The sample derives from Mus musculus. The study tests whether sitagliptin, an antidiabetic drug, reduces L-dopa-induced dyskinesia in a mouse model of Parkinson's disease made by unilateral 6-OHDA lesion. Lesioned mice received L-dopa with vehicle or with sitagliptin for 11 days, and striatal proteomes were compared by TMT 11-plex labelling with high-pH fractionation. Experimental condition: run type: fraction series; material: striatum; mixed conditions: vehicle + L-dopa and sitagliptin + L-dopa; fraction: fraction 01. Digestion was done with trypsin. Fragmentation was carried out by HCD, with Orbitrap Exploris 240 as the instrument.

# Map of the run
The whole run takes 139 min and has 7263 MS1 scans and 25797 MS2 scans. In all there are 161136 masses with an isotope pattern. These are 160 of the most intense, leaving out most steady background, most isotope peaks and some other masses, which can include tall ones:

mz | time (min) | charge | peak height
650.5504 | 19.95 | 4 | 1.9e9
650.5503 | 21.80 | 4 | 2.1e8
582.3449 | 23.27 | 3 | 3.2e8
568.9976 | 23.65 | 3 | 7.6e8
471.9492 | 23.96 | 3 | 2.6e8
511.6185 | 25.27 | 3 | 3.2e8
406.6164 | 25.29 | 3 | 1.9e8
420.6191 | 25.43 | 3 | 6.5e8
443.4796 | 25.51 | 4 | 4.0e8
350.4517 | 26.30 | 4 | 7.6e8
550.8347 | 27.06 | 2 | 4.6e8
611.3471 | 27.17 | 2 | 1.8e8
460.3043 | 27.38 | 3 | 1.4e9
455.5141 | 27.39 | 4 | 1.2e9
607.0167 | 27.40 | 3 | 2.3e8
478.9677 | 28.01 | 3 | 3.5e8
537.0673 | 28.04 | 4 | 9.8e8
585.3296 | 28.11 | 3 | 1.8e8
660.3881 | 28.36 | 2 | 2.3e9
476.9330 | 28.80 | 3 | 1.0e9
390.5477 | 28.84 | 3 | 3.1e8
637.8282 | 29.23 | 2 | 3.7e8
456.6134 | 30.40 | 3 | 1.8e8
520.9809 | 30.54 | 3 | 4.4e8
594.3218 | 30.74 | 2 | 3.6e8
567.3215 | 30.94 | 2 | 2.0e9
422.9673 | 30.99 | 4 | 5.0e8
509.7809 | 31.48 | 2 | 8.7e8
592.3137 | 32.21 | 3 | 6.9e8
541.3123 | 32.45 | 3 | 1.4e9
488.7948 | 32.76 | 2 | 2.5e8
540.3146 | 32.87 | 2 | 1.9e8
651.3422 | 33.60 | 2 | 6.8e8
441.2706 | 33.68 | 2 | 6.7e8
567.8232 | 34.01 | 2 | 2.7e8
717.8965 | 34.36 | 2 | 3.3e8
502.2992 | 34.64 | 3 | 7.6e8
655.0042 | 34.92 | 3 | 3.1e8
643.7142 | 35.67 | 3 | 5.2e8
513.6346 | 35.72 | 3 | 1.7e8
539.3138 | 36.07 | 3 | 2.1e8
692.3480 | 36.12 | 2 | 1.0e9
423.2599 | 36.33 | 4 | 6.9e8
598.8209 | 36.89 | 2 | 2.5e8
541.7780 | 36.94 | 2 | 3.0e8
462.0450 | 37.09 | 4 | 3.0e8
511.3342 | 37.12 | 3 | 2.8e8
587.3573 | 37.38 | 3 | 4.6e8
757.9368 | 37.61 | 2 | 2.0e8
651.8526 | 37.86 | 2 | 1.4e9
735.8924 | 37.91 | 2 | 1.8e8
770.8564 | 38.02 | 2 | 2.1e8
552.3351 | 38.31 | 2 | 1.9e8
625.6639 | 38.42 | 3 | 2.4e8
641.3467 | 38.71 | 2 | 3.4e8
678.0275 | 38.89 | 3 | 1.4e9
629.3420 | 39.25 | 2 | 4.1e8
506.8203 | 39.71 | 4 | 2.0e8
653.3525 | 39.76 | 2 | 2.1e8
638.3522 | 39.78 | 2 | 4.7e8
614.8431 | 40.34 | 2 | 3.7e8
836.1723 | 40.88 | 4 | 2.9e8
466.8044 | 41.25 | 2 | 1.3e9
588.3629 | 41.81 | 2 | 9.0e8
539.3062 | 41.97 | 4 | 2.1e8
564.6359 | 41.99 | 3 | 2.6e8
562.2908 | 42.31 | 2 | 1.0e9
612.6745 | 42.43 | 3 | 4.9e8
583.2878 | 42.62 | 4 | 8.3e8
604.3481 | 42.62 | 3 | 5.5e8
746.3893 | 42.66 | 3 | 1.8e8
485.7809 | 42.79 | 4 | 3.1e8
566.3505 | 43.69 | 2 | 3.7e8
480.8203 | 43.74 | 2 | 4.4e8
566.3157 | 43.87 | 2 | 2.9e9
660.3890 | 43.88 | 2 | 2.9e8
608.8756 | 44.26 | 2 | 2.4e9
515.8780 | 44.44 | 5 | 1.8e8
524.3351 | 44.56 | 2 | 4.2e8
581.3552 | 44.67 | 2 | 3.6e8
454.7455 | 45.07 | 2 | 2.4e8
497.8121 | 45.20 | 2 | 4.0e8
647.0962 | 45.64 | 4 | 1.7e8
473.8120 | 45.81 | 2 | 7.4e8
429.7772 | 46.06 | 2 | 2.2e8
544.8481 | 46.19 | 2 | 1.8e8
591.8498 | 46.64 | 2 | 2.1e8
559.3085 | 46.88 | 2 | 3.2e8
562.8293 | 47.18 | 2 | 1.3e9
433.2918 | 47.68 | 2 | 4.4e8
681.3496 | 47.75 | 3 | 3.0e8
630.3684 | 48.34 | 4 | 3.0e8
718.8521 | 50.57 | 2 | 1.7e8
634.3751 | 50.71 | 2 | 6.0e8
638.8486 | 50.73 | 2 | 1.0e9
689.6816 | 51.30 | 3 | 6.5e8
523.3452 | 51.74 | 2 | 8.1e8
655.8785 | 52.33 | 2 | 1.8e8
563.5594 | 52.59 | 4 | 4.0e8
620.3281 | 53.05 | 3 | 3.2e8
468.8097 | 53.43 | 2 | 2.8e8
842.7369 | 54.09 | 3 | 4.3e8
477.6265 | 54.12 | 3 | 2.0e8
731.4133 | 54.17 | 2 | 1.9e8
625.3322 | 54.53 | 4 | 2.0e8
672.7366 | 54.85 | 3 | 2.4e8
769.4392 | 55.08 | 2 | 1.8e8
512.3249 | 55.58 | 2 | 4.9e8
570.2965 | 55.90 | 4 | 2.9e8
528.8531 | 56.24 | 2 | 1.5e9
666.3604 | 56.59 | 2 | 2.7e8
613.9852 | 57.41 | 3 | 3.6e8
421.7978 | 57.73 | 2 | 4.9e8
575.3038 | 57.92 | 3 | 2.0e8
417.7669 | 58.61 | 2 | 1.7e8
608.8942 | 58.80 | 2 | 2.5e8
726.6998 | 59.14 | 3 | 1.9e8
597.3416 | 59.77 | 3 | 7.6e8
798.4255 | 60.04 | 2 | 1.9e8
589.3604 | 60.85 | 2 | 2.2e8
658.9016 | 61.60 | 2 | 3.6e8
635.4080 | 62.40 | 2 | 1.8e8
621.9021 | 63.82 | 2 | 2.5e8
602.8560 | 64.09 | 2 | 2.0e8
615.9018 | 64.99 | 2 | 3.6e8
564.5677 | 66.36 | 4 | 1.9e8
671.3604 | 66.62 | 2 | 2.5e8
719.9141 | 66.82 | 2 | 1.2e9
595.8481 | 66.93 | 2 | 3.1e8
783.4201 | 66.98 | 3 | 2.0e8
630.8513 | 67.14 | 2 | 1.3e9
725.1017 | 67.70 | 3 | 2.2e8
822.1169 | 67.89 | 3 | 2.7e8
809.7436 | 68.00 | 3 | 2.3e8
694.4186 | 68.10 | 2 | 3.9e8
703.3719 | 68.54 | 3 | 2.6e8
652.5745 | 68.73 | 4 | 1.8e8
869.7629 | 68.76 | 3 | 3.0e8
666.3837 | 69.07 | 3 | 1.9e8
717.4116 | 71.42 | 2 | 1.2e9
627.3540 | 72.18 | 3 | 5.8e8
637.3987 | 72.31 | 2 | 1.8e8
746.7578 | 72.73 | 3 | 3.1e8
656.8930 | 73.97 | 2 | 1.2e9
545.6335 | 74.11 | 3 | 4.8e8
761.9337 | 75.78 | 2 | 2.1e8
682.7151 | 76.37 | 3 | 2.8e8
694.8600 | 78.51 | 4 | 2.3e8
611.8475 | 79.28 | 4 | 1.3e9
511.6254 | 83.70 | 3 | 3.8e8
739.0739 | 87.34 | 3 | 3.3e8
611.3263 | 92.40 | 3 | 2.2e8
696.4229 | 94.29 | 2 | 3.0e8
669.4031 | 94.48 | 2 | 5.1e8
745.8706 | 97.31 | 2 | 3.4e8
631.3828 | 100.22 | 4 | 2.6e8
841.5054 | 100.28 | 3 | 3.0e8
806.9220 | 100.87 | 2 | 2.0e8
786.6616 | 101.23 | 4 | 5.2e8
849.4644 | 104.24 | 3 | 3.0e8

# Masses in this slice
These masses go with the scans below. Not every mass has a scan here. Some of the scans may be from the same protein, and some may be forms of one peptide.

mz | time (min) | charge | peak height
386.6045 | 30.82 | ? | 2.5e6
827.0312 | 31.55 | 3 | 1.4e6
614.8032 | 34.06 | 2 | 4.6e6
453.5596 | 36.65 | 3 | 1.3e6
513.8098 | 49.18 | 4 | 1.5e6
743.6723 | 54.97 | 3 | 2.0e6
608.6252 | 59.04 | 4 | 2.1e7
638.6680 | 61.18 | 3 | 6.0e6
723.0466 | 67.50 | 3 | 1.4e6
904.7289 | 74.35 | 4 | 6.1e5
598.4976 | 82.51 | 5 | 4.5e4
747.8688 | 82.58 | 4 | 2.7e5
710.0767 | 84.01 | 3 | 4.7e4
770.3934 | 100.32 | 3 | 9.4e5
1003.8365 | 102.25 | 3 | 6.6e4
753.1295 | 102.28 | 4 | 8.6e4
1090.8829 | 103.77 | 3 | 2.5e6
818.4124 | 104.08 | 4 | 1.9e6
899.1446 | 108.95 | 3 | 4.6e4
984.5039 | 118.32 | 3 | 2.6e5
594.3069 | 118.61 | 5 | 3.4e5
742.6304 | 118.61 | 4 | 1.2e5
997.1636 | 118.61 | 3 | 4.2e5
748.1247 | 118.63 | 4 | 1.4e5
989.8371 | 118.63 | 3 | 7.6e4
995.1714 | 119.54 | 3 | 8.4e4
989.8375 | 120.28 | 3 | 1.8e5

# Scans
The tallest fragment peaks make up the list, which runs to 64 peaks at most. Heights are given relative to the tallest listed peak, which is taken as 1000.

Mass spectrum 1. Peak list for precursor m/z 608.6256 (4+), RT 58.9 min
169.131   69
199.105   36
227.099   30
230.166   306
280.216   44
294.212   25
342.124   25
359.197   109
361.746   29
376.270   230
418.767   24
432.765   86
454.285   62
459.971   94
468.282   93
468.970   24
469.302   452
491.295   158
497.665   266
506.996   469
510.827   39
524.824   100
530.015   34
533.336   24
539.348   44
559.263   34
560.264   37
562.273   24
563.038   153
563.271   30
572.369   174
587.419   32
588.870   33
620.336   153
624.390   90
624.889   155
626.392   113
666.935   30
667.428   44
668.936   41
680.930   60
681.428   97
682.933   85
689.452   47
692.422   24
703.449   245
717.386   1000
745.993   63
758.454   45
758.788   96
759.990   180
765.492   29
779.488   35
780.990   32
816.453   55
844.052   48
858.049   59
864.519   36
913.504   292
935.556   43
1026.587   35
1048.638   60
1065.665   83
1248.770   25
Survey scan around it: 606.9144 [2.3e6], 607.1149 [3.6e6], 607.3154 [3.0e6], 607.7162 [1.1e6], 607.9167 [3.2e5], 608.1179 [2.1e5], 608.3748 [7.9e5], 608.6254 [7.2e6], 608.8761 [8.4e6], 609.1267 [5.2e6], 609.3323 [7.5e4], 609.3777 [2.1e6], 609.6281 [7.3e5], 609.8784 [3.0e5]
Match: (+229.16)-K(+229.16)YNALK(+229.16)IPVPEDK(+229.16) - 0.99
From: ATP synthase peripheral stalk subunit d, mitochondrial (Atp5pd, Q9DCX2)
Ion assignments: 199.105 = internal PE-CO | 227.099 = internal PE | 230.166 = cleaved tag | 294.212 = b1^2+ | 342.124 = internal PED | 359.197 = y4^2+ | 376.270 = y1 | 432.765 = b3^2+ | 468.282 = b4^2+ | 469.302 = b6^3+ | 491.295 = y2 | 506.996 = b7^3+ | 524.824 = b5^2+ | 539.348 = b8^3+ | 572.369 = b9^3+ | 587.419 = b1 | 620.336 = y3 | 692.422 = y8^2+ | 703.449 = b6^2+ | 717.386 = y4 | 759.990 = b7^2+ | 816.453 = y5 | 858.049 = b9^2+ | 864.519 = b3 | 913.504 = y6 | 935.556 = b4 | 1026.587 = y7 | 1048.638 = b5

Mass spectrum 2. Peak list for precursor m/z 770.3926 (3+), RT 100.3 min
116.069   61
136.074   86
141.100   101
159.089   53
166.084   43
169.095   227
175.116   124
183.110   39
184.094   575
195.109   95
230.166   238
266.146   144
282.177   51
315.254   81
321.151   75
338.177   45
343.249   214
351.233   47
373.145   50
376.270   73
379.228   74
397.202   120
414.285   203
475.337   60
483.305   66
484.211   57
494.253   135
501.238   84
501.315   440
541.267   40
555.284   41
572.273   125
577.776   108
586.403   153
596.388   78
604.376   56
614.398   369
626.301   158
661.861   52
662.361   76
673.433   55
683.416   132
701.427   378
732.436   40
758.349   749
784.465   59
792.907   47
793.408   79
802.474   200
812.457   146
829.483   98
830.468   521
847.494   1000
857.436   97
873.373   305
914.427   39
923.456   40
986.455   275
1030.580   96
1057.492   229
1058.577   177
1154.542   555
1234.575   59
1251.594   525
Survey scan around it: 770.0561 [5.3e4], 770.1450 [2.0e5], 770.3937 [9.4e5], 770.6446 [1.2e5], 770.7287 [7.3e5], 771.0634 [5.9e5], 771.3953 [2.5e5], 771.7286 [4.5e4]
Match: (+229.16)-LASLSEK(+100.02)PPAIDWAYYR - 0.90
From: ATP synthase peripheral stalk subunit d, mitochondrial (Atp5pd, Q9DCX2)
Ion assignments: 136.074 = Y immonium | 141.100 = internal PA-CO | 159.089 = W immonium | 169.095 = internal PA | 175.116 = y1 | 195.109 = internal PP | 230.166 = cleaved tag | 266.146 = internal PPA | 282.177 = internal PAI | 315.254 = a1 | 321.151 = y2-NH3 | 338.177 = y2 | 343.249 = b1 | 373.145 = internal DWA | 379.228 = internal PPAI | 397.202 = internal PAID | 414.285 = b2 | 483.305 = b3-H2O | 484.211 = y3-NH3 | 494.253 = internal K(+100.02)PPA | 501.238 = y3 | 501.315 = b3 | 572.273 = y4 | 577.776 = y9^2+ | 586.403 = a4 | 596.388 = b4-H2O | 614.398 = b4 | 626.301 = y10^2+ | 662.361 = b10^2+ | 673.433 = a5 | 683.416 = b5-H2O | 701.427 = b5 | 758.349 = y5 | 802.474 = a6 | 812.457 = b6-H2O | 830.468 = b6 | 873.373 = y6 | 986.455 = y7 | 1030.580 = a7 | 1057.492 = y8 | 1058.577 = b7 | 1154.542 = y9 | 1234.575 = y10-NH3 | 1251.594 = y10

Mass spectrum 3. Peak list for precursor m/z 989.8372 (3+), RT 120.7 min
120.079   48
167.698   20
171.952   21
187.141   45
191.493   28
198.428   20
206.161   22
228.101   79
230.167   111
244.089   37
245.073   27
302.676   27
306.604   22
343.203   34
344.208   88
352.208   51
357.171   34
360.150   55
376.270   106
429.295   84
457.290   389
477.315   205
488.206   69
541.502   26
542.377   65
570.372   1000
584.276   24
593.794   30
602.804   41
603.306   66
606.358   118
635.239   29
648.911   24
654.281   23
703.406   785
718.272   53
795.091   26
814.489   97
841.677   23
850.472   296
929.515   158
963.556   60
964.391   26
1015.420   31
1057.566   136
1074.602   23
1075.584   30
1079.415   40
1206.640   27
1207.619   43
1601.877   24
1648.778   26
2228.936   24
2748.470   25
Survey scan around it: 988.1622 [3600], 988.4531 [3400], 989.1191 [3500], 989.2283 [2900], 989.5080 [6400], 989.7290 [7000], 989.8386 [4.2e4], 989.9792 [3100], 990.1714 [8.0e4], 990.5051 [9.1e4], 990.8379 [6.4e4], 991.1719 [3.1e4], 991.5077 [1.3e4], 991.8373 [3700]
Match: (+229.16)-NIIPFDQM(+15.99)TIDDLNEIFPETK(+229.16) - 0.99
From: ATP synthase peripheral stalk subunit d, mitochondrial (Atp5pd, Q9DCX2)
Ion assignments: 120.079 = F immonium | 230.167 = cleaved tag | 244.089 = internal DQ | 343.203 = y4-H2O^2+ | 344.208 = b1 | 352.208 = y4^2+ | 357.171 = internal LNE | 360.150 = internal PFD | 376.270 = y1 | 429.295 = a2 | 457.290 = b2 | 477.315 = y2 | 488.206 = internal PFDQ | 542.377 = a3 | 570.372 = b3 | 606.358 = y3 | 635.239 = internal PFDQM(+15.99) | 703.406 = y4 | 814.489 = b5 | 850.472 = y5 | 929.515 = b6 | 963.556 = y6 | 1057.566 = b7 | 1206.640 = y8 | 1648.778 = b12

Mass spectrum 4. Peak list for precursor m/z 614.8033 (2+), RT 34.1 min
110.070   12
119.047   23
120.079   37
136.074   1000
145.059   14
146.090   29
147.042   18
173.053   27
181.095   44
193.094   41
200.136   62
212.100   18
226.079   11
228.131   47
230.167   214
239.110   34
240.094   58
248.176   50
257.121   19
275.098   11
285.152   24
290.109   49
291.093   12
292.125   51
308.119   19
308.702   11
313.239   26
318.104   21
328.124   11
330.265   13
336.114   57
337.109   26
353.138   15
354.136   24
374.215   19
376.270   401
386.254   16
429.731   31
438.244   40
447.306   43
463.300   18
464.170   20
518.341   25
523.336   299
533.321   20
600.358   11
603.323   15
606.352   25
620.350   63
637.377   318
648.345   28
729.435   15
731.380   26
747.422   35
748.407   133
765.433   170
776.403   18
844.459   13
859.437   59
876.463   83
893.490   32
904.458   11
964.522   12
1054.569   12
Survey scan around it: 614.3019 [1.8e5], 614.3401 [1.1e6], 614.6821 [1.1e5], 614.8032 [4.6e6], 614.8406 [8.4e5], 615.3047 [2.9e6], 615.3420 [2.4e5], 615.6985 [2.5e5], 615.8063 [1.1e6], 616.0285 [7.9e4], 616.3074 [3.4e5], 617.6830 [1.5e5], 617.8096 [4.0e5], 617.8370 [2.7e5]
Match: DGYQQNFK(+229.16) - 0.99
From: Caprin-1 (Caprin1, Q60865)
Ion assignments: 120.079 = F immonium | 136.074 = Y immonium | 145.059 = a2 | 173.053 = b2 | 230.167 = cleaved tag | 257.121 = internal QQ | 292.125 = internal YQ | 308.119 = a3 | 318.104 = b3-H2O | 336.114 = b3 | 376.270 = y1 | 464.170 = b4 | 523.336 = y2 | 620.350 = y3-NH3 | 637.377 = y3 | 747.422 = y4-H2O | 748.407 = y4-NH3 | 765.433 = y4 | 876.463 = y5-NH3 | 893.490 = y5

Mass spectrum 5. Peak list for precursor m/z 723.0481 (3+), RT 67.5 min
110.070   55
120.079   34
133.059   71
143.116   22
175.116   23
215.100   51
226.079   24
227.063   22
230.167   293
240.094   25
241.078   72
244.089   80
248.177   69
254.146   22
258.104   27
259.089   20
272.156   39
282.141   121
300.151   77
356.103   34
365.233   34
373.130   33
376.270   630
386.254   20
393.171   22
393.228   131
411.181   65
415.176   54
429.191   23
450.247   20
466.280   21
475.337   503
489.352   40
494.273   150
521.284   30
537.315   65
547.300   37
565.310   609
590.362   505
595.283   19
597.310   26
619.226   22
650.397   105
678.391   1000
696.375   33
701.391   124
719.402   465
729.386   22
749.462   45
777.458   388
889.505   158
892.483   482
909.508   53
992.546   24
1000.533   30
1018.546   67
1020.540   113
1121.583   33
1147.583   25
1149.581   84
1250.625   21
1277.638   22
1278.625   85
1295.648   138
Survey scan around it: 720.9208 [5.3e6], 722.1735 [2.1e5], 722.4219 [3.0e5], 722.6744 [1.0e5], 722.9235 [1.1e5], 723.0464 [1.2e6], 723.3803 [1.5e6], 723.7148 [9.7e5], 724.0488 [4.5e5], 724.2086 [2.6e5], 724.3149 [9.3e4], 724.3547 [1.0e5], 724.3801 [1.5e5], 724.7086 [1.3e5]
Match: (+229.16)-YTALVDQEEK(+42.01)EDVK(+229.16) - 0.90
From: ATP synthase peripheral stalk subunit d, mitochondrial (Atp5pd, Q9DCX2)
Ion assignments: 143.116 = K(ac) immonium | 215.100 = internal VD | 230.167 = cleaved tag | 240.094 = internal QE-H2O | 241.078 = internal EE-H2O | 244.089 = internal DQ | 258.104 = internal QE | 259.089 = internal EE | 272.156 = internal EK(+42.01)-CO | 282.141 = internal EK(+42.01)-H2O | 300.151 = internal EK(+42.01) | 365.233 = a1 | 373.130 = internal DQE | 376.270 = y1 | 393.228 = b1 | 411.181 = internal EEK(+42.01)-H2O | 415.176 = internal K(+42.01)ED | 429.191 = internal EEK(+42.01) | 466.280 = a2 | 475.337 = y2 | 494.273 = b2 | 537.315 = a3 | 547.300 = b3-H2O | 565.310 = b3 | 590.362 = y3 | 650.397 = a4 | 678.391 = b4 | 701.391 = y4-H2O | 719.402 = y4 | 749.462 = a5 | 777.458 = b5 | 889.505 = y5 | 892.483 = b6 | 992.546 = a7 | 1000.533 = y6-H2O | 1018.546 = y6 | 1020.540 = b7 | 1121.583 = a8 | 1147.583 = y7 | 1149.581 = b8 | 1250.625 = a9 | 1278.625 = b9

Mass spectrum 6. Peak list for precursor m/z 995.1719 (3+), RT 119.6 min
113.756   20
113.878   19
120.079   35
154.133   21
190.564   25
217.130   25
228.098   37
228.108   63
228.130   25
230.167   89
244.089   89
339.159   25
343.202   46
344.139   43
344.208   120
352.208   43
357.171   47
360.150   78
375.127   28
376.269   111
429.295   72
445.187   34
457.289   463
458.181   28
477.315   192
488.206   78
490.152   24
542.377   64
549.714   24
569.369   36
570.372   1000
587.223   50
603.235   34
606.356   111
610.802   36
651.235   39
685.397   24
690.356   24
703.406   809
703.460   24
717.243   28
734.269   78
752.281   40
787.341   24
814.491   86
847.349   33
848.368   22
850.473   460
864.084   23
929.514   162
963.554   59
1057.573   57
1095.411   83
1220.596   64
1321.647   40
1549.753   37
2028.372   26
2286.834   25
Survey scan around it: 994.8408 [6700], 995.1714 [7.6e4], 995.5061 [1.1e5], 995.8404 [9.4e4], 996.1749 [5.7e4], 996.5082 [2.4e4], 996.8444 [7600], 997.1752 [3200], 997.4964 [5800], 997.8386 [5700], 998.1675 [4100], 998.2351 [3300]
Relative to scan 3, the neutral mass is about 16.00 Da heavier. Shared peaks include that scan's b7, y1, y2, y3, y4, y4^2+, y5 and y6.
Match: (+229.16)-NIIPFDQM(+31.99)TIDDLNEIFPETK(+229.16) - 0.90
From: ATP synthase peripheral stalk subunit d, mitochondrial (Atp5pd, Q9DCX2)
Ion assignments: 120.079 = F immonium | 228.130 = internal LN | 230.167 = cleaved tag | 244.089 = internal DQ | 339.159 = internal LNE-H2O | 343.202 = y4-H2O^2+ | 344.139 = internal IDD | 344.208 = b1 | 352.208 = y4^2+ | 357.171 = internal LNE | 360.150 = internal PFD | 376.269 = y1 | 429.295 = a2 | 445.187 = internal TIDD | 457.289 = b2 | 458.181 = internal DDLN | 477.315 = y2 | 488.206 = internal PFDQ | 542.377 = a3 | 570.372 = b3 | 606.356 = y3 | 651.235 = internal PFDQM(+31.99) | 685.397 = y4-H2O | 703.406 = y4 | 752.281 = internal PFDQM(+31.99)T | 814.491 = b5 | 850.473 = y5 | 929.514 = b6 | 963.554 = y6 | 1057.573 = b7 | 1220.596 = b8 | 1321.647 = b9 | 1549.753 = b11

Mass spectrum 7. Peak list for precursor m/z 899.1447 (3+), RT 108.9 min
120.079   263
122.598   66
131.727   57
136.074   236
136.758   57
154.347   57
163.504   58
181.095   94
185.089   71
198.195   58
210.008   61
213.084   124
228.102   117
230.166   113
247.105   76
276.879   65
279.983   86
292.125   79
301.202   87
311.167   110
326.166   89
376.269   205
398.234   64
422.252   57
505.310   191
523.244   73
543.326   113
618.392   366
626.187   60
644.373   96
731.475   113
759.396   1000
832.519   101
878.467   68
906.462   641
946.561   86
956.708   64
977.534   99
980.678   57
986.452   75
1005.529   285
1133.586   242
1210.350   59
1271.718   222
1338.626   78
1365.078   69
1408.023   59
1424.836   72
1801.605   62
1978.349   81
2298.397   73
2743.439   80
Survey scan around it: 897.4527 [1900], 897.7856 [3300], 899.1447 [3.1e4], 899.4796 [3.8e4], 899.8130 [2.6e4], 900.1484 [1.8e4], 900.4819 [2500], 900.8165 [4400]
Match: (+229.16)-AIQ(+0.98)TDFVQYQPDLNTILEK(+229.16) - 0.95
From: Syntaphilin (Snph, Q80U23)
Ion assignments: 120.079 = F immonium | 136.074 = Y immonium | 185.089 = internal PD-CO | 213.084 = internal PD | 230.166 = cleaved tag | 292.125 = internal QY | 301.202 = b1 | 326.166 = internal PDL | 376.269 = y1 | 505.310 = y2 | 543.326 = b3 | 618.392 = y3 | 644.373 = b4 | 731.475 = y4 | 759.396 = b5 | 832.519 = y5 | 878.467 = a6 | 906.462 = b6 | 946.561 = y6 | 977.534 = a7 | 1005.529 = b7 | 1133.586 = b8 | 1271.718 = y9

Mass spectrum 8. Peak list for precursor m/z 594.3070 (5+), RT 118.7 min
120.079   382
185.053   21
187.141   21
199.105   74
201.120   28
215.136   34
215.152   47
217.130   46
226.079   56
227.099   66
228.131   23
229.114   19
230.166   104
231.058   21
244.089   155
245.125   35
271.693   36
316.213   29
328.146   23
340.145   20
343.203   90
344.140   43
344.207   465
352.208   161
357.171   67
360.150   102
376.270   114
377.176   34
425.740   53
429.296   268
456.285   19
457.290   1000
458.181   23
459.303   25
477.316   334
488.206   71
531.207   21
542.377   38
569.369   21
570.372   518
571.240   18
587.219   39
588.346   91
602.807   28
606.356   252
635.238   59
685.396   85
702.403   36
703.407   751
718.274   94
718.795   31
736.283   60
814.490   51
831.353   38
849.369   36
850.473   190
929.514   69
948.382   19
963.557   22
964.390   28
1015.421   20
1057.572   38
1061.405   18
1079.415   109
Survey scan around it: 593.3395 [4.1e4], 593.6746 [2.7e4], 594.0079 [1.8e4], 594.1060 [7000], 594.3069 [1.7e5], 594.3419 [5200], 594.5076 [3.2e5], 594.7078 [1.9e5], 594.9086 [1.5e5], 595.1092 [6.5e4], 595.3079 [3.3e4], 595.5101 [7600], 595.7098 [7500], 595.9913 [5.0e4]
The same neutral mass as scan 3, at another charge, but 2 min earlier. Shared peaks include scan 3's b7, y1, y2, y3, y4, y4^2+, y5 and y6.
Match: (+229.16)-NIIPFDQM(+15.99)TIDDLNEIFPETK(+229.16) - 0.99
From: ATP synthase peripheral stalk subunit d, mitochondrial (Atp5pd, Q9DCX2)
Ion assignments: 120.079 = F immonium | 187.141 = internal TI-CO | 199.105 = internal PE-CO | 201.120 = internal ID-CO | 215.136 = internal TI | 217.130 = internal PF-CO | 227.099 = internal PE | 228.131 = internal LN | 229.114 = internal ID | 230.166 = cleaved tag | 231.058 = internal DD | 244.089 = internal DQ | 245.125 = internal PF | 316.213 = a1 | 328.146 = internal PET | 343.203 = y4-H2O^2+ | 344.140 = internal IDD | 344.207 = b1 | 352.208 = y4^2+ | 357.171 = internal LNE | 360.150 = internal PFD | 376.270 = y1 | 425.740 = y5^2+ | 429.296 = a2 | 457.290 = b2 | 458.181 = internal DDLN | 459.303 = y2-H2O | 477.316 = y2 | 488.206 = internal PFDQ | 542.377 = a3 | 570.372 = b3 | 588.346 = y3-H2O | 606.356 = y3 | 635.238 = internal PFDQM(+15.99) | 685.396 = y4-H2O | 703.407 = y4 | 736.283 = internal PFDQM(+15.99)T | 814.490 = b5 | 850.473 = y5 | 929.514 = b6 | 963.557 = y6 | 1057.572 = b7

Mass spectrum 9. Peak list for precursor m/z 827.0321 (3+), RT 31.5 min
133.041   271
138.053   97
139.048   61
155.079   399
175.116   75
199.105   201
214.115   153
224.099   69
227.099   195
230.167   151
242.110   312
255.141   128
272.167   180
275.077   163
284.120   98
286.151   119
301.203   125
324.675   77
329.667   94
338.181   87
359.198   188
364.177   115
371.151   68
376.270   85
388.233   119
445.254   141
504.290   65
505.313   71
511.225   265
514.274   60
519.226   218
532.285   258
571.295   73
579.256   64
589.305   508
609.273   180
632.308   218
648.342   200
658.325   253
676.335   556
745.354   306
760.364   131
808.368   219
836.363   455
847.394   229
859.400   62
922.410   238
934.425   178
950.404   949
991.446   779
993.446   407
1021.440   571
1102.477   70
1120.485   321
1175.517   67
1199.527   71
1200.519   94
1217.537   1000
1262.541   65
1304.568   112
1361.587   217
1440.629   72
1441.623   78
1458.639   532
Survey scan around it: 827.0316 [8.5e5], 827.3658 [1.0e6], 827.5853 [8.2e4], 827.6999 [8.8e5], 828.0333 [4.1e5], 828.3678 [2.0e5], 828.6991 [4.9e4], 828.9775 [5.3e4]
Match: (+229.16)-ASGSGSC(+57.02)NAPGSPEGSSQLC(+57.02)SPR - 0.99
From: Bridging integrator 2 (Bin2, D3Z6Q9)
Ion assignments: 133.041 = C(cam) immonium | 155.079 = internal PG | 175.116 = y1 | 199.105 = internal PE-CO | 224.099 = internal PGS-H2O | 227.099 = internal PE | 230.167 = cleaved tag | 242.110 = internal PGS | 255.141 = y2-NH3 | 272.167 = y2 | 275.077 = internal C(+57.02)N | 284.120 = internal PEG | 301.203 = b1 | 359.198 = y3 | 371.151 = internal GSPE | 388.233 = b2 | 445.254 = b3 | 504.290 = a4 | 514.274 = b4-H2O | 519.226 = y4 | 532.285 = b4 | 571.295 = b5-H2O | 589.305 = b5 | 609.273 = y11^2+ | 632.308 = y5 | 648.342 = a6 | 658.325 = b6-H2O | 676.335 = b6 | 760.364 = y6 | 808.368 = a7 | 836.363 = b7 | 847.394 = y7 | 922.410 = a8 | 934.425 = y8 | 950.404 = b8 | 991.446 = y9 | 993.446 = a9 | 1021.440 = b9 | 1102.477 = y10-H2O | 1120.485 = y10 | 1175.517 = b11 | 1199.527 = y11-H2O | 1200.519 = y11-NH3 | 1217.537 = y11 | 1262.541 = b12 | 1304.568 = y12 | 1361.587 = y13 | 1440.629 = y14-H2O | 1441.623 = y14-NH3 | 1458.639 = y14

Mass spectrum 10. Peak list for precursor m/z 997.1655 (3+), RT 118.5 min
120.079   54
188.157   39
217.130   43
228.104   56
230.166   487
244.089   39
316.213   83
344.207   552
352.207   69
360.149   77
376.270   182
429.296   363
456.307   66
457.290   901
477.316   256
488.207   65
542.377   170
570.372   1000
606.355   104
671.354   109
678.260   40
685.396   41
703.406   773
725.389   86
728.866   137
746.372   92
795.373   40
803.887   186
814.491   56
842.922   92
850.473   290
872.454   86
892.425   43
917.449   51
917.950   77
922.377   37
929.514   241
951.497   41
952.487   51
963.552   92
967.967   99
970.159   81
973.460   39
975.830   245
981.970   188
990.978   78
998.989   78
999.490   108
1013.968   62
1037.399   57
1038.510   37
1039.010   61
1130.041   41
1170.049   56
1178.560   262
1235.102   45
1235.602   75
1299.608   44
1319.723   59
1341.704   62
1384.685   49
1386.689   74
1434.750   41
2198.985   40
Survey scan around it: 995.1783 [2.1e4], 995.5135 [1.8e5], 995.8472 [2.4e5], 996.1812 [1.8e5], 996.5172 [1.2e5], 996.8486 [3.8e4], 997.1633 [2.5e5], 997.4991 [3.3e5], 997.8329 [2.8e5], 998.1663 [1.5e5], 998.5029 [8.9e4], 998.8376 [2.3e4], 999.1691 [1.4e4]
Compared with scan 8, the neutral mass is about 21.98 Da heavier. Shared peaks include that scan's b6, y1, y2, y3, y4, y4^2+, y5 and y6.
Match: (+229.16)-NIIPFDQM(+15.99)TIDDLNEIFPETK(+229.16) with a sodium ion in place of a proton (+21.982 Da) (unlocalised) - 0.90
From: ATP synthase peripheral stalk subunit d, mitochondrial (Atp5pd, Q9DCX2)
Ion assignments: 120.079 = F immonium | 230.166 = cleaved tag | 244.089 = internal DQ | 316.213 = a1 | 344.207 = b1 | 352.207 = y4^2+ | 360.149 = internal PFD | 376.270 = y1 | 429.296 = a2 | 457.290 = b2 | 477.316 = y2 | 488.207 = internal PFDQ | 542.377 = a3 | 570.372 = b3 | 606.355 = y3 | 685.396 = y4-H2O | 703.406 = y4 | 728.866 = y10^2+ | 814.491 = b5 | 842.922 = y12^2+ | 850.473 = y5 | 929.514 = b6 | 963.552 = y6 | 975.830 = precursor-CH4SO^3+ | 1319.723 = y9

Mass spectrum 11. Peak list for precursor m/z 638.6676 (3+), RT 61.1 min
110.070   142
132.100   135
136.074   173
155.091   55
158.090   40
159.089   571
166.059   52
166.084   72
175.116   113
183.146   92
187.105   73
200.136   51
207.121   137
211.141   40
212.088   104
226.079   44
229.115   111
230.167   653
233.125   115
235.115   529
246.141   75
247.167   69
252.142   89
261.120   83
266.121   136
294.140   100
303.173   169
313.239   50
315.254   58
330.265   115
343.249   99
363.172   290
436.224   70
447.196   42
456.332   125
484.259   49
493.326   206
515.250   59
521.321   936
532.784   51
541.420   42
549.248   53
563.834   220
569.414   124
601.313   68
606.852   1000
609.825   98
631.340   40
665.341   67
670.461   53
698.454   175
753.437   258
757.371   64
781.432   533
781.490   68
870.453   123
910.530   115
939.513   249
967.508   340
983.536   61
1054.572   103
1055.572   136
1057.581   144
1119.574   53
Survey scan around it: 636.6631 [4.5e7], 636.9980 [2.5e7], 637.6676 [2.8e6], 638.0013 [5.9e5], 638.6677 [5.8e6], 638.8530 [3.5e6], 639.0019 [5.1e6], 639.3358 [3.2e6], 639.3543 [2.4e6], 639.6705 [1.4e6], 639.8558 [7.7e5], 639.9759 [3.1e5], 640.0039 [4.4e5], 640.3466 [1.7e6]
Match: K(+229.16)YPYWPHQPIENL - 0.90
From: ATP synthase peripheral stalk subunit d, mitochondrial (Atp5pd, Q9DCX2)
Ion assignments: 110.070 = H immonium | 132.100 = y1 | 136.074 = Y immonium | 159.089 = W immonium | 229.115 = y2-NH3 | 230.167 = cleaved tag | 246.141 = y2 | 330.265 = a1 | 363.172 = internal PHQ | 447.196 = internal PYW | 484.259 = b5^2+ | 493.326 = a2 | 521.321 = b2 | 532.784 = b6^2+ | 549.248 = internal WPHQ | 601.313 = b7^2+ | 665.341 = b8^2+ | 753.437 = a4 | 781.432 = b4 | 939.513 = a5 | 967.508 = b5

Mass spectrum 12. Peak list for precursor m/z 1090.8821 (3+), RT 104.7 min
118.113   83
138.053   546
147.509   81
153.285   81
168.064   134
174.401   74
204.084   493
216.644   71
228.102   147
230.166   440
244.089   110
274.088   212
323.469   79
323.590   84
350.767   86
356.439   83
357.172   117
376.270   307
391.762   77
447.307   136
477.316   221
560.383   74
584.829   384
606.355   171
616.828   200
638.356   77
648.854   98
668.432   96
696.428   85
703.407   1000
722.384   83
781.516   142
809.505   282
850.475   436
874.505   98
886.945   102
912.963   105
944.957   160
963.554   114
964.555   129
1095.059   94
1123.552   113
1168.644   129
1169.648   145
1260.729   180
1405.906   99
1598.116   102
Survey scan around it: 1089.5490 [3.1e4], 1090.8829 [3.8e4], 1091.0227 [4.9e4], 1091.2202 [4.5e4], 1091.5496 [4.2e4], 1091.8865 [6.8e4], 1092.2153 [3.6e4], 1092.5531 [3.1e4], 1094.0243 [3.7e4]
Against scan 8, the neutral mass is about 303.13 Da heavier. The peaks in common include that scan's y1, y2, y3, y4, y5 and y6.
Match: (+229.16)-M(+15.99)RNIIPFDQM(+15.99)TIDDLNEIFPETK(+229.16) - 0.90
From: ATP synthase peripheral stalk subunit d, mitochondrial (Atp5pd, Q9DCX2)
Ion assignments: 230.166 = cleaved tag | 357.172 = internal LNE | 376.270 = y1 | 477.316 = y2 | 606.355 = y3 | 616.828 = b8^2+ | 696.428 = b4-CH4SO | 703.407 = y4 | 809.505 = b5-CH4SO | 850.475 = y5 | 963.554 = y6 | 964.555 = y6 M+1 | 1168.644 = b8-CH4SO | 1169.648 = b8-CH4SO M+1

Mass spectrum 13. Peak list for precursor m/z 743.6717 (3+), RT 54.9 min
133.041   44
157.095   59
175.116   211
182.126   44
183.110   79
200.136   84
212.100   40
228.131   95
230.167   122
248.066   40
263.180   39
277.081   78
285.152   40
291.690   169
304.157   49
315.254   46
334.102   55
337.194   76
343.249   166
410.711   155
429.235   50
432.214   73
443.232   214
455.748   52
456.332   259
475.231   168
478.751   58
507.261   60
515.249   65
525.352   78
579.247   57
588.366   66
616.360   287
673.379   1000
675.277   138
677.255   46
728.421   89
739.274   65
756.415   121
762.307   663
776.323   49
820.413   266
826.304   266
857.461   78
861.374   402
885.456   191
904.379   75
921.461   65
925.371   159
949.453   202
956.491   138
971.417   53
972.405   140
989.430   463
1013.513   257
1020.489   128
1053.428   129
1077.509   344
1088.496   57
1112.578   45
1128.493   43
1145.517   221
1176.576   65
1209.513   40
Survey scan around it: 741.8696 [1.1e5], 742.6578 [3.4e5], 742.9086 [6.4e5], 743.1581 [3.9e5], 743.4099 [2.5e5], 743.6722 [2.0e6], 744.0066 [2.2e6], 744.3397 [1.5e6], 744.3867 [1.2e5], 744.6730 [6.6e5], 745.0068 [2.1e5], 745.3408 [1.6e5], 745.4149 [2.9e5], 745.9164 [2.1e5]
Match: (+229.16)-LLC(+57.02)GM(+15.99)EAGVQVSC(+57.02)M(+15.99)QER - 0.99
From: Syntaphilin (Snph, Q80U23)
Ion assignments: 133.041 = C(cam) immonium | 157.095 = internal GV | 175.116 = y1 | 200.136 = internal VQ-CO | 228.131 = internal VQ | 230.167 = cleaved tag | 248.066 = internal SC(+57.02) | 277.081 = internal M(+15.99)E | 285.152 = internal GVQ | 304.157 = y2 | 315.254 = a1 | 334.102 = internal GM(+15.99)E | 343.249 = b1 | 432.214 = y3 | 456.332 = b2 | 515.249 = y4-CH4SO | 579.247 = y4 | 588.366 = a3 | 616.360 = b3 | 673.379 = b4 | 675.277 = y5-CH4SO | 739.274 = y5 | 756.415 = b5-CH4SO | 762.307 = y6-CH4SO | 820.413 = b5 | 826.304 = y6 | 861.374 = y7-CH4SO | 885.456 = b6-CH4SO | 921.461 = a6 | 925.371 = y7 | 949.453 = b6 | 956.491 = b7-CH4SO | 989.430 = y8-CH4SO | 1013.513 = b8-CH4SO | 1020.489 = b7 | 1053.428 = y8 | 1077.509 = b8 | 1088.496 = y9-CH4SO | 1112.578 = b9-CH4SO | 1145.517 = y10-CH4SO | 1176.576 = b9 | 1209.513 = y10

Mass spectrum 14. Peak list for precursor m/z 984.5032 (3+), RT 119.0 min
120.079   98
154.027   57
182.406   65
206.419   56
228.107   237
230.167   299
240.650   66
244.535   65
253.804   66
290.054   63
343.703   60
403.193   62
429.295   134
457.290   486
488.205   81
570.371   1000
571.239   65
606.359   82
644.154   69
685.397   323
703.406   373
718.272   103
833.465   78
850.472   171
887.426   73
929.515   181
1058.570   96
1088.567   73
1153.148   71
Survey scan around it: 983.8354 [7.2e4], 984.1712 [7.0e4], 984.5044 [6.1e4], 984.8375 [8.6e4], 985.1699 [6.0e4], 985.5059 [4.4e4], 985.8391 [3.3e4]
Compared with scan 3, the neutral mass is about 16.00 Da lighter. Recurring here: scan 3's b2, b3, b6, y3, y4 and y5.
Match: (+229.16)-NIIPFDQMTIDDLNEIFPETK(+229.16) - 0.90
From: ATP synthase peripheral stalk subunit d, mitochondrial (Atp5pd, Q9DCX2)
Ion assignments: 120.079 = F immonium | 230.167 = cleaved tag | 429.295 = a2 | 457.290 = b2 | 488.205 = internal PFDQ | 570.371 = b3 | 606.359 = y3 | 685.397 = y4-H2O | 703.406 = y4 | 850.472 = y5 | 929.515 = b6

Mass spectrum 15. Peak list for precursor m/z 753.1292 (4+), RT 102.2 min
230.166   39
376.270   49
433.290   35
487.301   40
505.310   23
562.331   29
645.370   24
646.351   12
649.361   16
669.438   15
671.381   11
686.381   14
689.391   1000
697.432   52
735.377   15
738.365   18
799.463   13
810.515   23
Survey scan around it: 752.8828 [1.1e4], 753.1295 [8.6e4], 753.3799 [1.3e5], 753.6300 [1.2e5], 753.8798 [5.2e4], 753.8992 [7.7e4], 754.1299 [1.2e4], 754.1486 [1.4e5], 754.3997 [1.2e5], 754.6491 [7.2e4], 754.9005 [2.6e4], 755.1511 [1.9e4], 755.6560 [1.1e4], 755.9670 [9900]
Match: (+229.16)-SIGPLLSSSDNFLLDTQNDNSEGK(+229.16) - 0.90
From: Adhesion G protein-coupled receptor L4 (Adgrl4, Q923X1)
Ion assignments: 230.166 = cleaved tag | 376.270 = y1 | 433.290 = y2 | 487.301 = b3 | 562.331 = y3 | 649.361 = y4 | 669.438 = a5 | 697.432 = b5 | 810.515 = b6

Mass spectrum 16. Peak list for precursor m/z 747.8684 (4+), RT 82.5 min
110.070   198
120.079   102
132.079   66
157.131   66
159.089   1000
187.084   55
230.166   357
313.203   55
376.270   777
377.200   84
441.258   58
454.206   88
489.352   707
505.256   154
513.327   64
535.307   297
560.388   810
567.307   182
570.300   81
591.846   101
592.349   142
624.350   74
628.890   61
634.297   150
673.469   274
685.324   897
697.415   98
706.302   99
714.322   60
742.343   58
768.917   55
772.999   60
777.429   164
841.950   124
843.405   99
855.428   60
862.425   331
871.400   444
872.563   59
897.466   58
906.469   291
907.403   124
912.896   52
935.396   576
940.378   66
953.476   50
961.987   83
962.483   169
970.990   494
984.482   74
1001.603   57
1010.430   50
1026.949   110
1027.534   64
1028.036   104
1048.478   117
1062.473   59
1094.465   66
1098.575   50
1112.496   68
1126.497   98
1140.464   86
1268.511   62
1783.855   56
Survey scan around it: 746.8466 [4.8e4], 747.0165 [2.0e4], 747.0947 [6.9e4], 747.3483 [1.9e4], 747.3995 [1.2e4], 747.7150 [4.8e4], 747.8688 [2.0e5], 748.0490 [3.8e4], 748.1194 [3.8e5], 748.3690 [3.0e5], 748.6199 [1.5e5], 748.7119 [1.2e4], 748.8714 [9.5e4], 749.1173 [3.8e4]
Match: (+229.16)-M(+15.99)QEDWIEEEC(+57.02)HRVEAQLALK(+229.16) - 0.99
From: Syntaphilin (Snph, Q80U23)
Ion assignments: 110.070 = H immonium | 159.089 = W immonium | 230.166 = cleaved tag | 376.270 = y1 | 377.200 = b1 | 441.258 = b2-CH4SO | 489.352 = y2 | 505.256 = b2 | 560.388 = y3 | 570.300 = b3-CH4SO | 628.890 = y9^2+ | 634.297 = b3 | 673.469 = y4 | 685.324 = b4-CH4SO | 697.415 = y10^2+ | 706.302 = b14^3+ | 768.917 = y11-NH3^2+ | 777.429 = y11^2+ | 841.950 = y12^2+ | 871.400 = b5-CH4SO | 872.563 = y6 | 897.466 = y13-H2O^2+ | 906.469 = y13^2+ | 907.403 = a5 | 935.396 = b5 | 961.987 = y14-H2O^2+ | 962.483 = y14-NH3^2+ | 970.990 = y14^2+ | 984.482 = b6-CH4SO | 1001.603 = y7 | 1027.534 = y15^2+ | 1028.036 = y15^2+ M+1 | 1048.478 = b6 | 1094.465 = b15^2+

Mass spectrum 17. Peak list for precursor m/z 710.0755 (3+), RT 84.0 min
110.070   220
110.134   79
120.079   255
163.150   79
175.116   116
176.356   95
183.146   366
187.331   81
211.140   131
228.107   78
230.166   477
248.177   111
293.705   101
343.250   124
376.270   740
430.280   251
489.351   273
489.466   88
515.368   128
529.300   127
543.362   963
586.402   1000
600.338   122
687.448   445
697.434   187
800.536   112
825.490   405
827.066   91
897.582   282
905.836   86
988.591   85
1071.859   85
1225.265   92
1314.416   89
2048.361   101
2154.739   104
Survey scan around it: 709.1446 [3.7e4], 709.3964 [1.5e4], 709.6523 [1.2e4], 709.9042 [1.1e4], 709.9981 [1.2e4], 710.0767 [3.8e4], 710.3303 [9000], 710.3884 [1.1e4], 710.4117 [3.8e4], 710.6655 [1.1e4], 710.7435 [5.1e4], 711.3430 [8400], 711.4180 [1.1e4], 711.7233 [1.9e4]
Match: (+229.16)-ISLPGQM(+15.99)TGTPITPLK(+229.16) - 0.99
From: Golgi reassembly-stacking protein 2 (Gorasp2, Q99JX3)
Ion assignments: 183.146 = internal LP-CO | 211.140 = internal LP | 230.166 = cleaved tag | 293.705 = y3^2+ | 343.250 = b1 | 376.270 = y1 | 430.280 = b2 | 489.351 = y2 | 515.368 = a3 | 543.362 = b3 | 586.402 = y3 | 687.448 = y4 | 697.434 = b5 | 800.536 = y5 | 825.490 = b6 | 897.582 = y6

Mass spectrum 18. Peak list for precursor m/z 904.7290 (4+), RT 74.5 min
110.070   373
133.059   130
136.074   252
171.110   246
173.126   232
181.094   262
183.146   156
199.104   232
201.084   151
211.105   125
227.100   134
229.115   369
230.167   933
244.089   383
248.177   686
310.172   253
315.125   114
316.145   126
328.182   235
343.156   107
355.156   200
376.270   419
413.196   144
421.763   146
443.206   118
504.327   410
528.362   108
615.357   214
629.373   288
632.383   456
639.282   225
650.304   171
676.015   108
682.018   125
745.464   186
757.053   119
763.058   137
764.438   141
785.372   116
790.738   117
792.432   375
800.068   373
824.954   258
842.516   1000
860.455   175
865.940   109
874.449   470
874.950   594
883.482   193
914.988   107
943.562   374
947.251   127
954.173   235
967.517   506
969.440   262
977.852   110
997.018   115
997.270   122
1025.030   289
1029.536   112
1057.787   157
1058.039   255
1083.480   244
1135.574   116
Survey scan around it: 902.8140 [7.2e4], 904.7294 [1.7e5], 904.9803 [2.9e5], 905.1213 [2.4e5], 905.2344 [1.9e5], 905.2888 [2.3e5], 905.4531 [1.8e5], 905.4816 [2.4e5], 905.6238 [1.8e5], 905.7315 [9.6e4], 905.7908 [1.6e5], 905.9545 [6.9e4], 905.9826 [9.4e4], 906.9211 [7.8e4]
Match: (+229.16)-YTLC(+57.02)SDNHGIK(+229.16)PPTPEQYLTPLQQK(+229.16) - 0.90
From: Syntaphilin (Snph, Q80U23)
Ion assignments: 110.070 = H immonium | 136.074 = Y immonium | 230.167 = cleaved tag | 355.156 = internal PEQ | 376.270 = y1 | 421.763 = y5^2+ | 504.327 = y2 | 528.362 = internal GIK(+229.16) | 615.357 = y3-NH3 | 632.383 = y3 | 639.282 = b9^2+ | 650.304 = internal PPTPEQ | 745.464 = y4 | 757.053 = b16^3+ | 842.516 = y5 | 865.940 = b11-NH3^2+ | 874.449 = b11^2+ | 874.950 = b11^2+ M+1 | 943.562 = y6 | 969.440 = b6 | 1083.480 = b7

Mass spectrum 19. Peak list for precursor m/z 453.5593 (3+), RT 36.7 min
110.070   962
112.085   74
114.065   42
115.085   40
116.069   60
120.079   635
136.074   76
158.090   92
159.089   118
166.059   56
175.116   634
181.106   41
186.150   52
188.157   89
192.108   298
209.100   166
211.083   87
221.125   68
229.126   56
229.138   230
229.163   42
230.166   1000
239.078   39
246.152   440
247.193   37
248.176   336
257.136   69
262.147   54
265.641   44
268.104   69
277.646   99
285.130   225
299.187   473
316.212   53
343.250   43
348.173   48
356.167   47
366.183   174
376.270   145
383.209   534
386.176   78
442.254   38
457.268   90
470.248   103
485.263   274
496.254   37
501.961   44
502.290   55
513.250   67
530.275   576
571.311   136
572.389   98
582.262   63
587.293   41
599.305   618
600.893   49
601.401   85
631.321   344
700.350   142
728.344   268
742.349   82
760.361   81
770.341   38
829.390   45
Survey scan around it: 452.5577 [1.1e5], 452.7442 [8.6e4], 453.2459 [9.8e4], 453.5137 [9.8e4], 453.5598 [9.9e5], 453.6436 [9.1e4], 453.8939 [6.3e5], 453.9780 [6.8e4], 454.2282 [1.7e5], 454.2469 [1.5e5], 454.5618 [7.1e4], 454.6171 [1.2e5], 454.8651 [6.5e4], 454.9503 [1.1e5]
Match: (+229.16)-S(-18.01)WNETFHAR - 0.90
From: ATP synthase peripheral stalk subunit d, mitochondrial (Atp5pd, Q9DCX2)
Ion assignments: 110.070 = H immonium | 112.085 = R-NH3 immonium | 120.079 = F immonium | 158.090 = y1-NH3 | 159.089 = W immonium | 175.116 = y1 | 181.106 = internal HA-CO | 192.108 = y3^2+ | 209.100 = internal HA | 229.126 = y2-NH3 | 230.166 = cleaved tag | 246.152 = y2 | 257.136 = internal FH-CO | 265.641 = y4^2+ | 285.130 = internal FH | 299.187 = b1 | 356.167 = internal FHA | 366.183 = y3-NH3 | 383.209 = y3 | 386.176 = internal TFH | 457.268 = a2 | 485.263 = b2 | 513.250 = y4-NH3 | 530.275 = y4 | 571.311 = a3 | 599.305 = b3 | 631.321 = y5 | 700.350 = a4 | 728.344 = b4 | 742.349 = y6-H2O | 760.361 = y6 | 829.390 = b5

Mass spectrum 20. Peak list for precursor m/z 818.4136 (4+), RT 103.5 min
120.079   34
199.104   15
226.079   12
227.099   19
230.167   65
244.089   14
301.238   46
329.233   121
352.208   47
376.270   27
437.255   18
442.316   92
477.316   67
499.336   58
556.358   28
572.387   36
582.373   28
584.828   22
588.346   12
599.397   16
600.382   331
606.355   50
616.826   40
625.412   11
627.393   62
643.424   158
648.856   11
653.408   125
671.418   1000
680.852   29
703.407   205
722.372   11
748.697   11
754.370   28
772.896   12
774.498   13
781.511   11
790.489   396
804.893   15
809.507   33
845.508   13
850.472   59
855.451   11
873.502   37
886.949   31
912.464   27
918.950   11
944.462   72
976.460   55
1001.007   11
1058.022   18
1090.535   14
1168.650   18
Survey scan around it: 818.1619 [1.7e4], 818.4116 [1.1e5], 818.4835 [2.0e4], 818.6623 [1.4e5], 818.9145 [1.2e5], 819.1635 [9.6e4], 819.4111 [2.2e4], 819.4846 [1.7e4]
Same neutral mass as scan 12, in a different charge state. Recurring here: that scan's b8^2+, y1, y2, y3, y4 and y5.
Match: (+229.16)-M(+15.99)RNIIPFDQM(+15.99)TIDDLNEIFPETK(+229.16) - 0.99
From: ATP synthase peripheral stalk subunit d, mitochondrial (Atp5pd, Q9DCX2)
Ion assignments: 120.079 = F immonium | 230.167 = cleaved tag | 352.208 = y4^2+ | 376.270 = y1 | 437.255 = b5^2+ | 477.316 = y2 | 588.346 = y3-H2O | 606.355 = y3 | 616.826 = b8^2+ | 680.852 = b9^2+ | 703.407 = y4 | 754.370 = b10^2+ | 804.893 = b11^2+ | 809.507 = b5-CH4SO | 845.508 = a5 | 850.472 = y5 | 873.502 = b5 | 918.950 = b13^2+ | 976.460 = b14^2+ | 1168.650 = b8-CH4SO

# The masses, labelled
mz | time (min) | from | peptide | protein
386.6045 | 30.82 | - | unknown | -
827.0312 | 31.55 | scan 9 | (+229.16)-ASGSGSC(+57.02)NAPGSPEGSSQLC(+57.02)SPR | Bin2
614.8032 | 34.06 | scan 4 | DGYQQNFK(+229.16) | Caprin1
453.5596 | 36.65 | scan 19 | (+229.16)-S(-18.01)WNETFHAR | Atp5pd
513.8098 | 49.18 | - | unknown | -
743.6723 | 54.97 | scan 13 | (+229.16)-LLC(+57.02)GM(+15.99)EAGVQVSC(+57.02)M(+15.99)QER | Snph
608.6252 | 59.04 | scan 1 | (+229.16)-K(+229.16)YNALK(+229.16)IPVPEDK(+229.16) | Atp5pd
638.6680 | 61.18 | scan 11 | K(+229.16)YPYWPHQPIENL | Atp5pd
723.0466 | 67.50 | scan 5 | (+229.16)-YTALVDQEEK(+42.01)EDVK(+229.16) | Atp5pd
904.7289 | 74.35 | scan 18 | (+229.16)-YTLC(+57.02)SDNHGIK(+229.16)PPTPEQYLTPLQQK(+229.16) | Snph
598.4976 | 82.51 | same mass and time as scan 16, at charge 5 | (+229.16)-M(+15.99)QEDWIEEEC(+57.02)HRVEAQLALK(+229.16) | Snph
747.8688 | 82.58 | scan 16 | (+229.16)-M(+15.99)QEDWIEEEC(+57.02)HRVEAQLALK(+229.16) | Snph
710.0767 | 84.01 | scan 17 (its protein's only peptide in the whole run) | (+229.16)-ISLPGQM(+15.99)TGTPITPLK(+229.16) | Gorasp2 (rests on one peptide)
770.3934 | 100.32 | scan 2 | (+229.16)-LASLSEK(+100.02)PPAIDWAYYR | Atp5pd
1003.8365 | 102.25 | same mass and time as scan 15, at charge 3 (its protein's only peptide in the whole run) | (+229.16)-SIGPLLSSSDNFLLDTQNDNSEGK(+229.16) | Adgrl4 (rests on one peptide)
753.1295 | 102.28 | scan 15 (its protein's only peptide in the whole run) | (+229.16)-SIGPLLSSSDNFLLDTQNDNSEGK(+229.16) | Adgrl4 (rests on one peptide)
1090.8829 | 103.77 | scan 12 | (+229.16)-M(+15.99)RNIIPFDQM(+15.99)TIDDLNEIFPETK(+229.16) | Atp5pd
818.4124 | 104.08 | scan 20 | (+229.16)-M(+15.99)RNIIPFDQM(+15.99)TIDDLNEIFPETK(+229.16) | Atp5pd
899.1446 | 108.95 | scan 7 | (+229.16)-AIQ(+0.98)TDFVQYQPDLNTILEK(+229.16) | Snph
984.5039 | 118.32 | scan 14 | (+229.16)-NIIPFDQMTIDDLNEIFPETK(+229.16) | Atp5pd
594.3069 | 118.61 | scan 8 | (+229.16)-NIIPFDQM(+15.99)TIDDLNEIFPETK(+229.16) | Atp5pd
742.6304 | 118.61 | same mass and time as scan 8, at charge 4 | (+229.16)-NIIPFDQM(+15.99)TIDDLNEIFPETK(+229.16) | Atp5pd
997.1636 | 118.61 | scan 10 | (+229.16)-NIIPFDQM(+15.99)TIDDLNEIFPETK(+229.16) plus a sodium ion in place of a proton (+21.982 Da), site not determined | Atp5pd
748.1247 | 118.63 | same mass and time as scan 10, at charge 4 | (+229.16)-NIIPFDQM(+15.99)TIDDLNEIFPETK(+229.16) with a sodium ion in place of a proton (+21.982 Da) (unlocalised) | Atp5pd
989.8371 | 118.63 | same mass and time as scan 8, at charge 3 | (+229.16)-NIIPFDQM(+15.99)TIDDLNEIFPETK(+229.16) | Atp5pd
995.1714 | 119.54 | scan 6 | (+229.16)-NIIPFDQM(+31.99)TIDDLNEIFPETK(+229.16) | Atp5pd
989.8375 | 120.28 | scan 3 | (+229.16)-NIIPFDQM(+15.99)TIDDLNEIFPETK(+229.16) | Atp5pd

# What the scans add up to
- Scans 1, 2, 3, 5, 6, 8, 10, 11, 12, 14, 19 and 20: 7 peptides of ATP synthase peripheral stalk subunit d, mitochondrial (Atp5pd, Q9DCX2). These scans cover residues 33-58, 73-99, 122-144 and 149-161 of its 161 residues.
- Scans 7, 13, 16 and 18: 4 peptides of Syntaphilin (Snph, Q80U23). These scans cover residues 58-82, 117-136 and 296-331 of its 495 residues.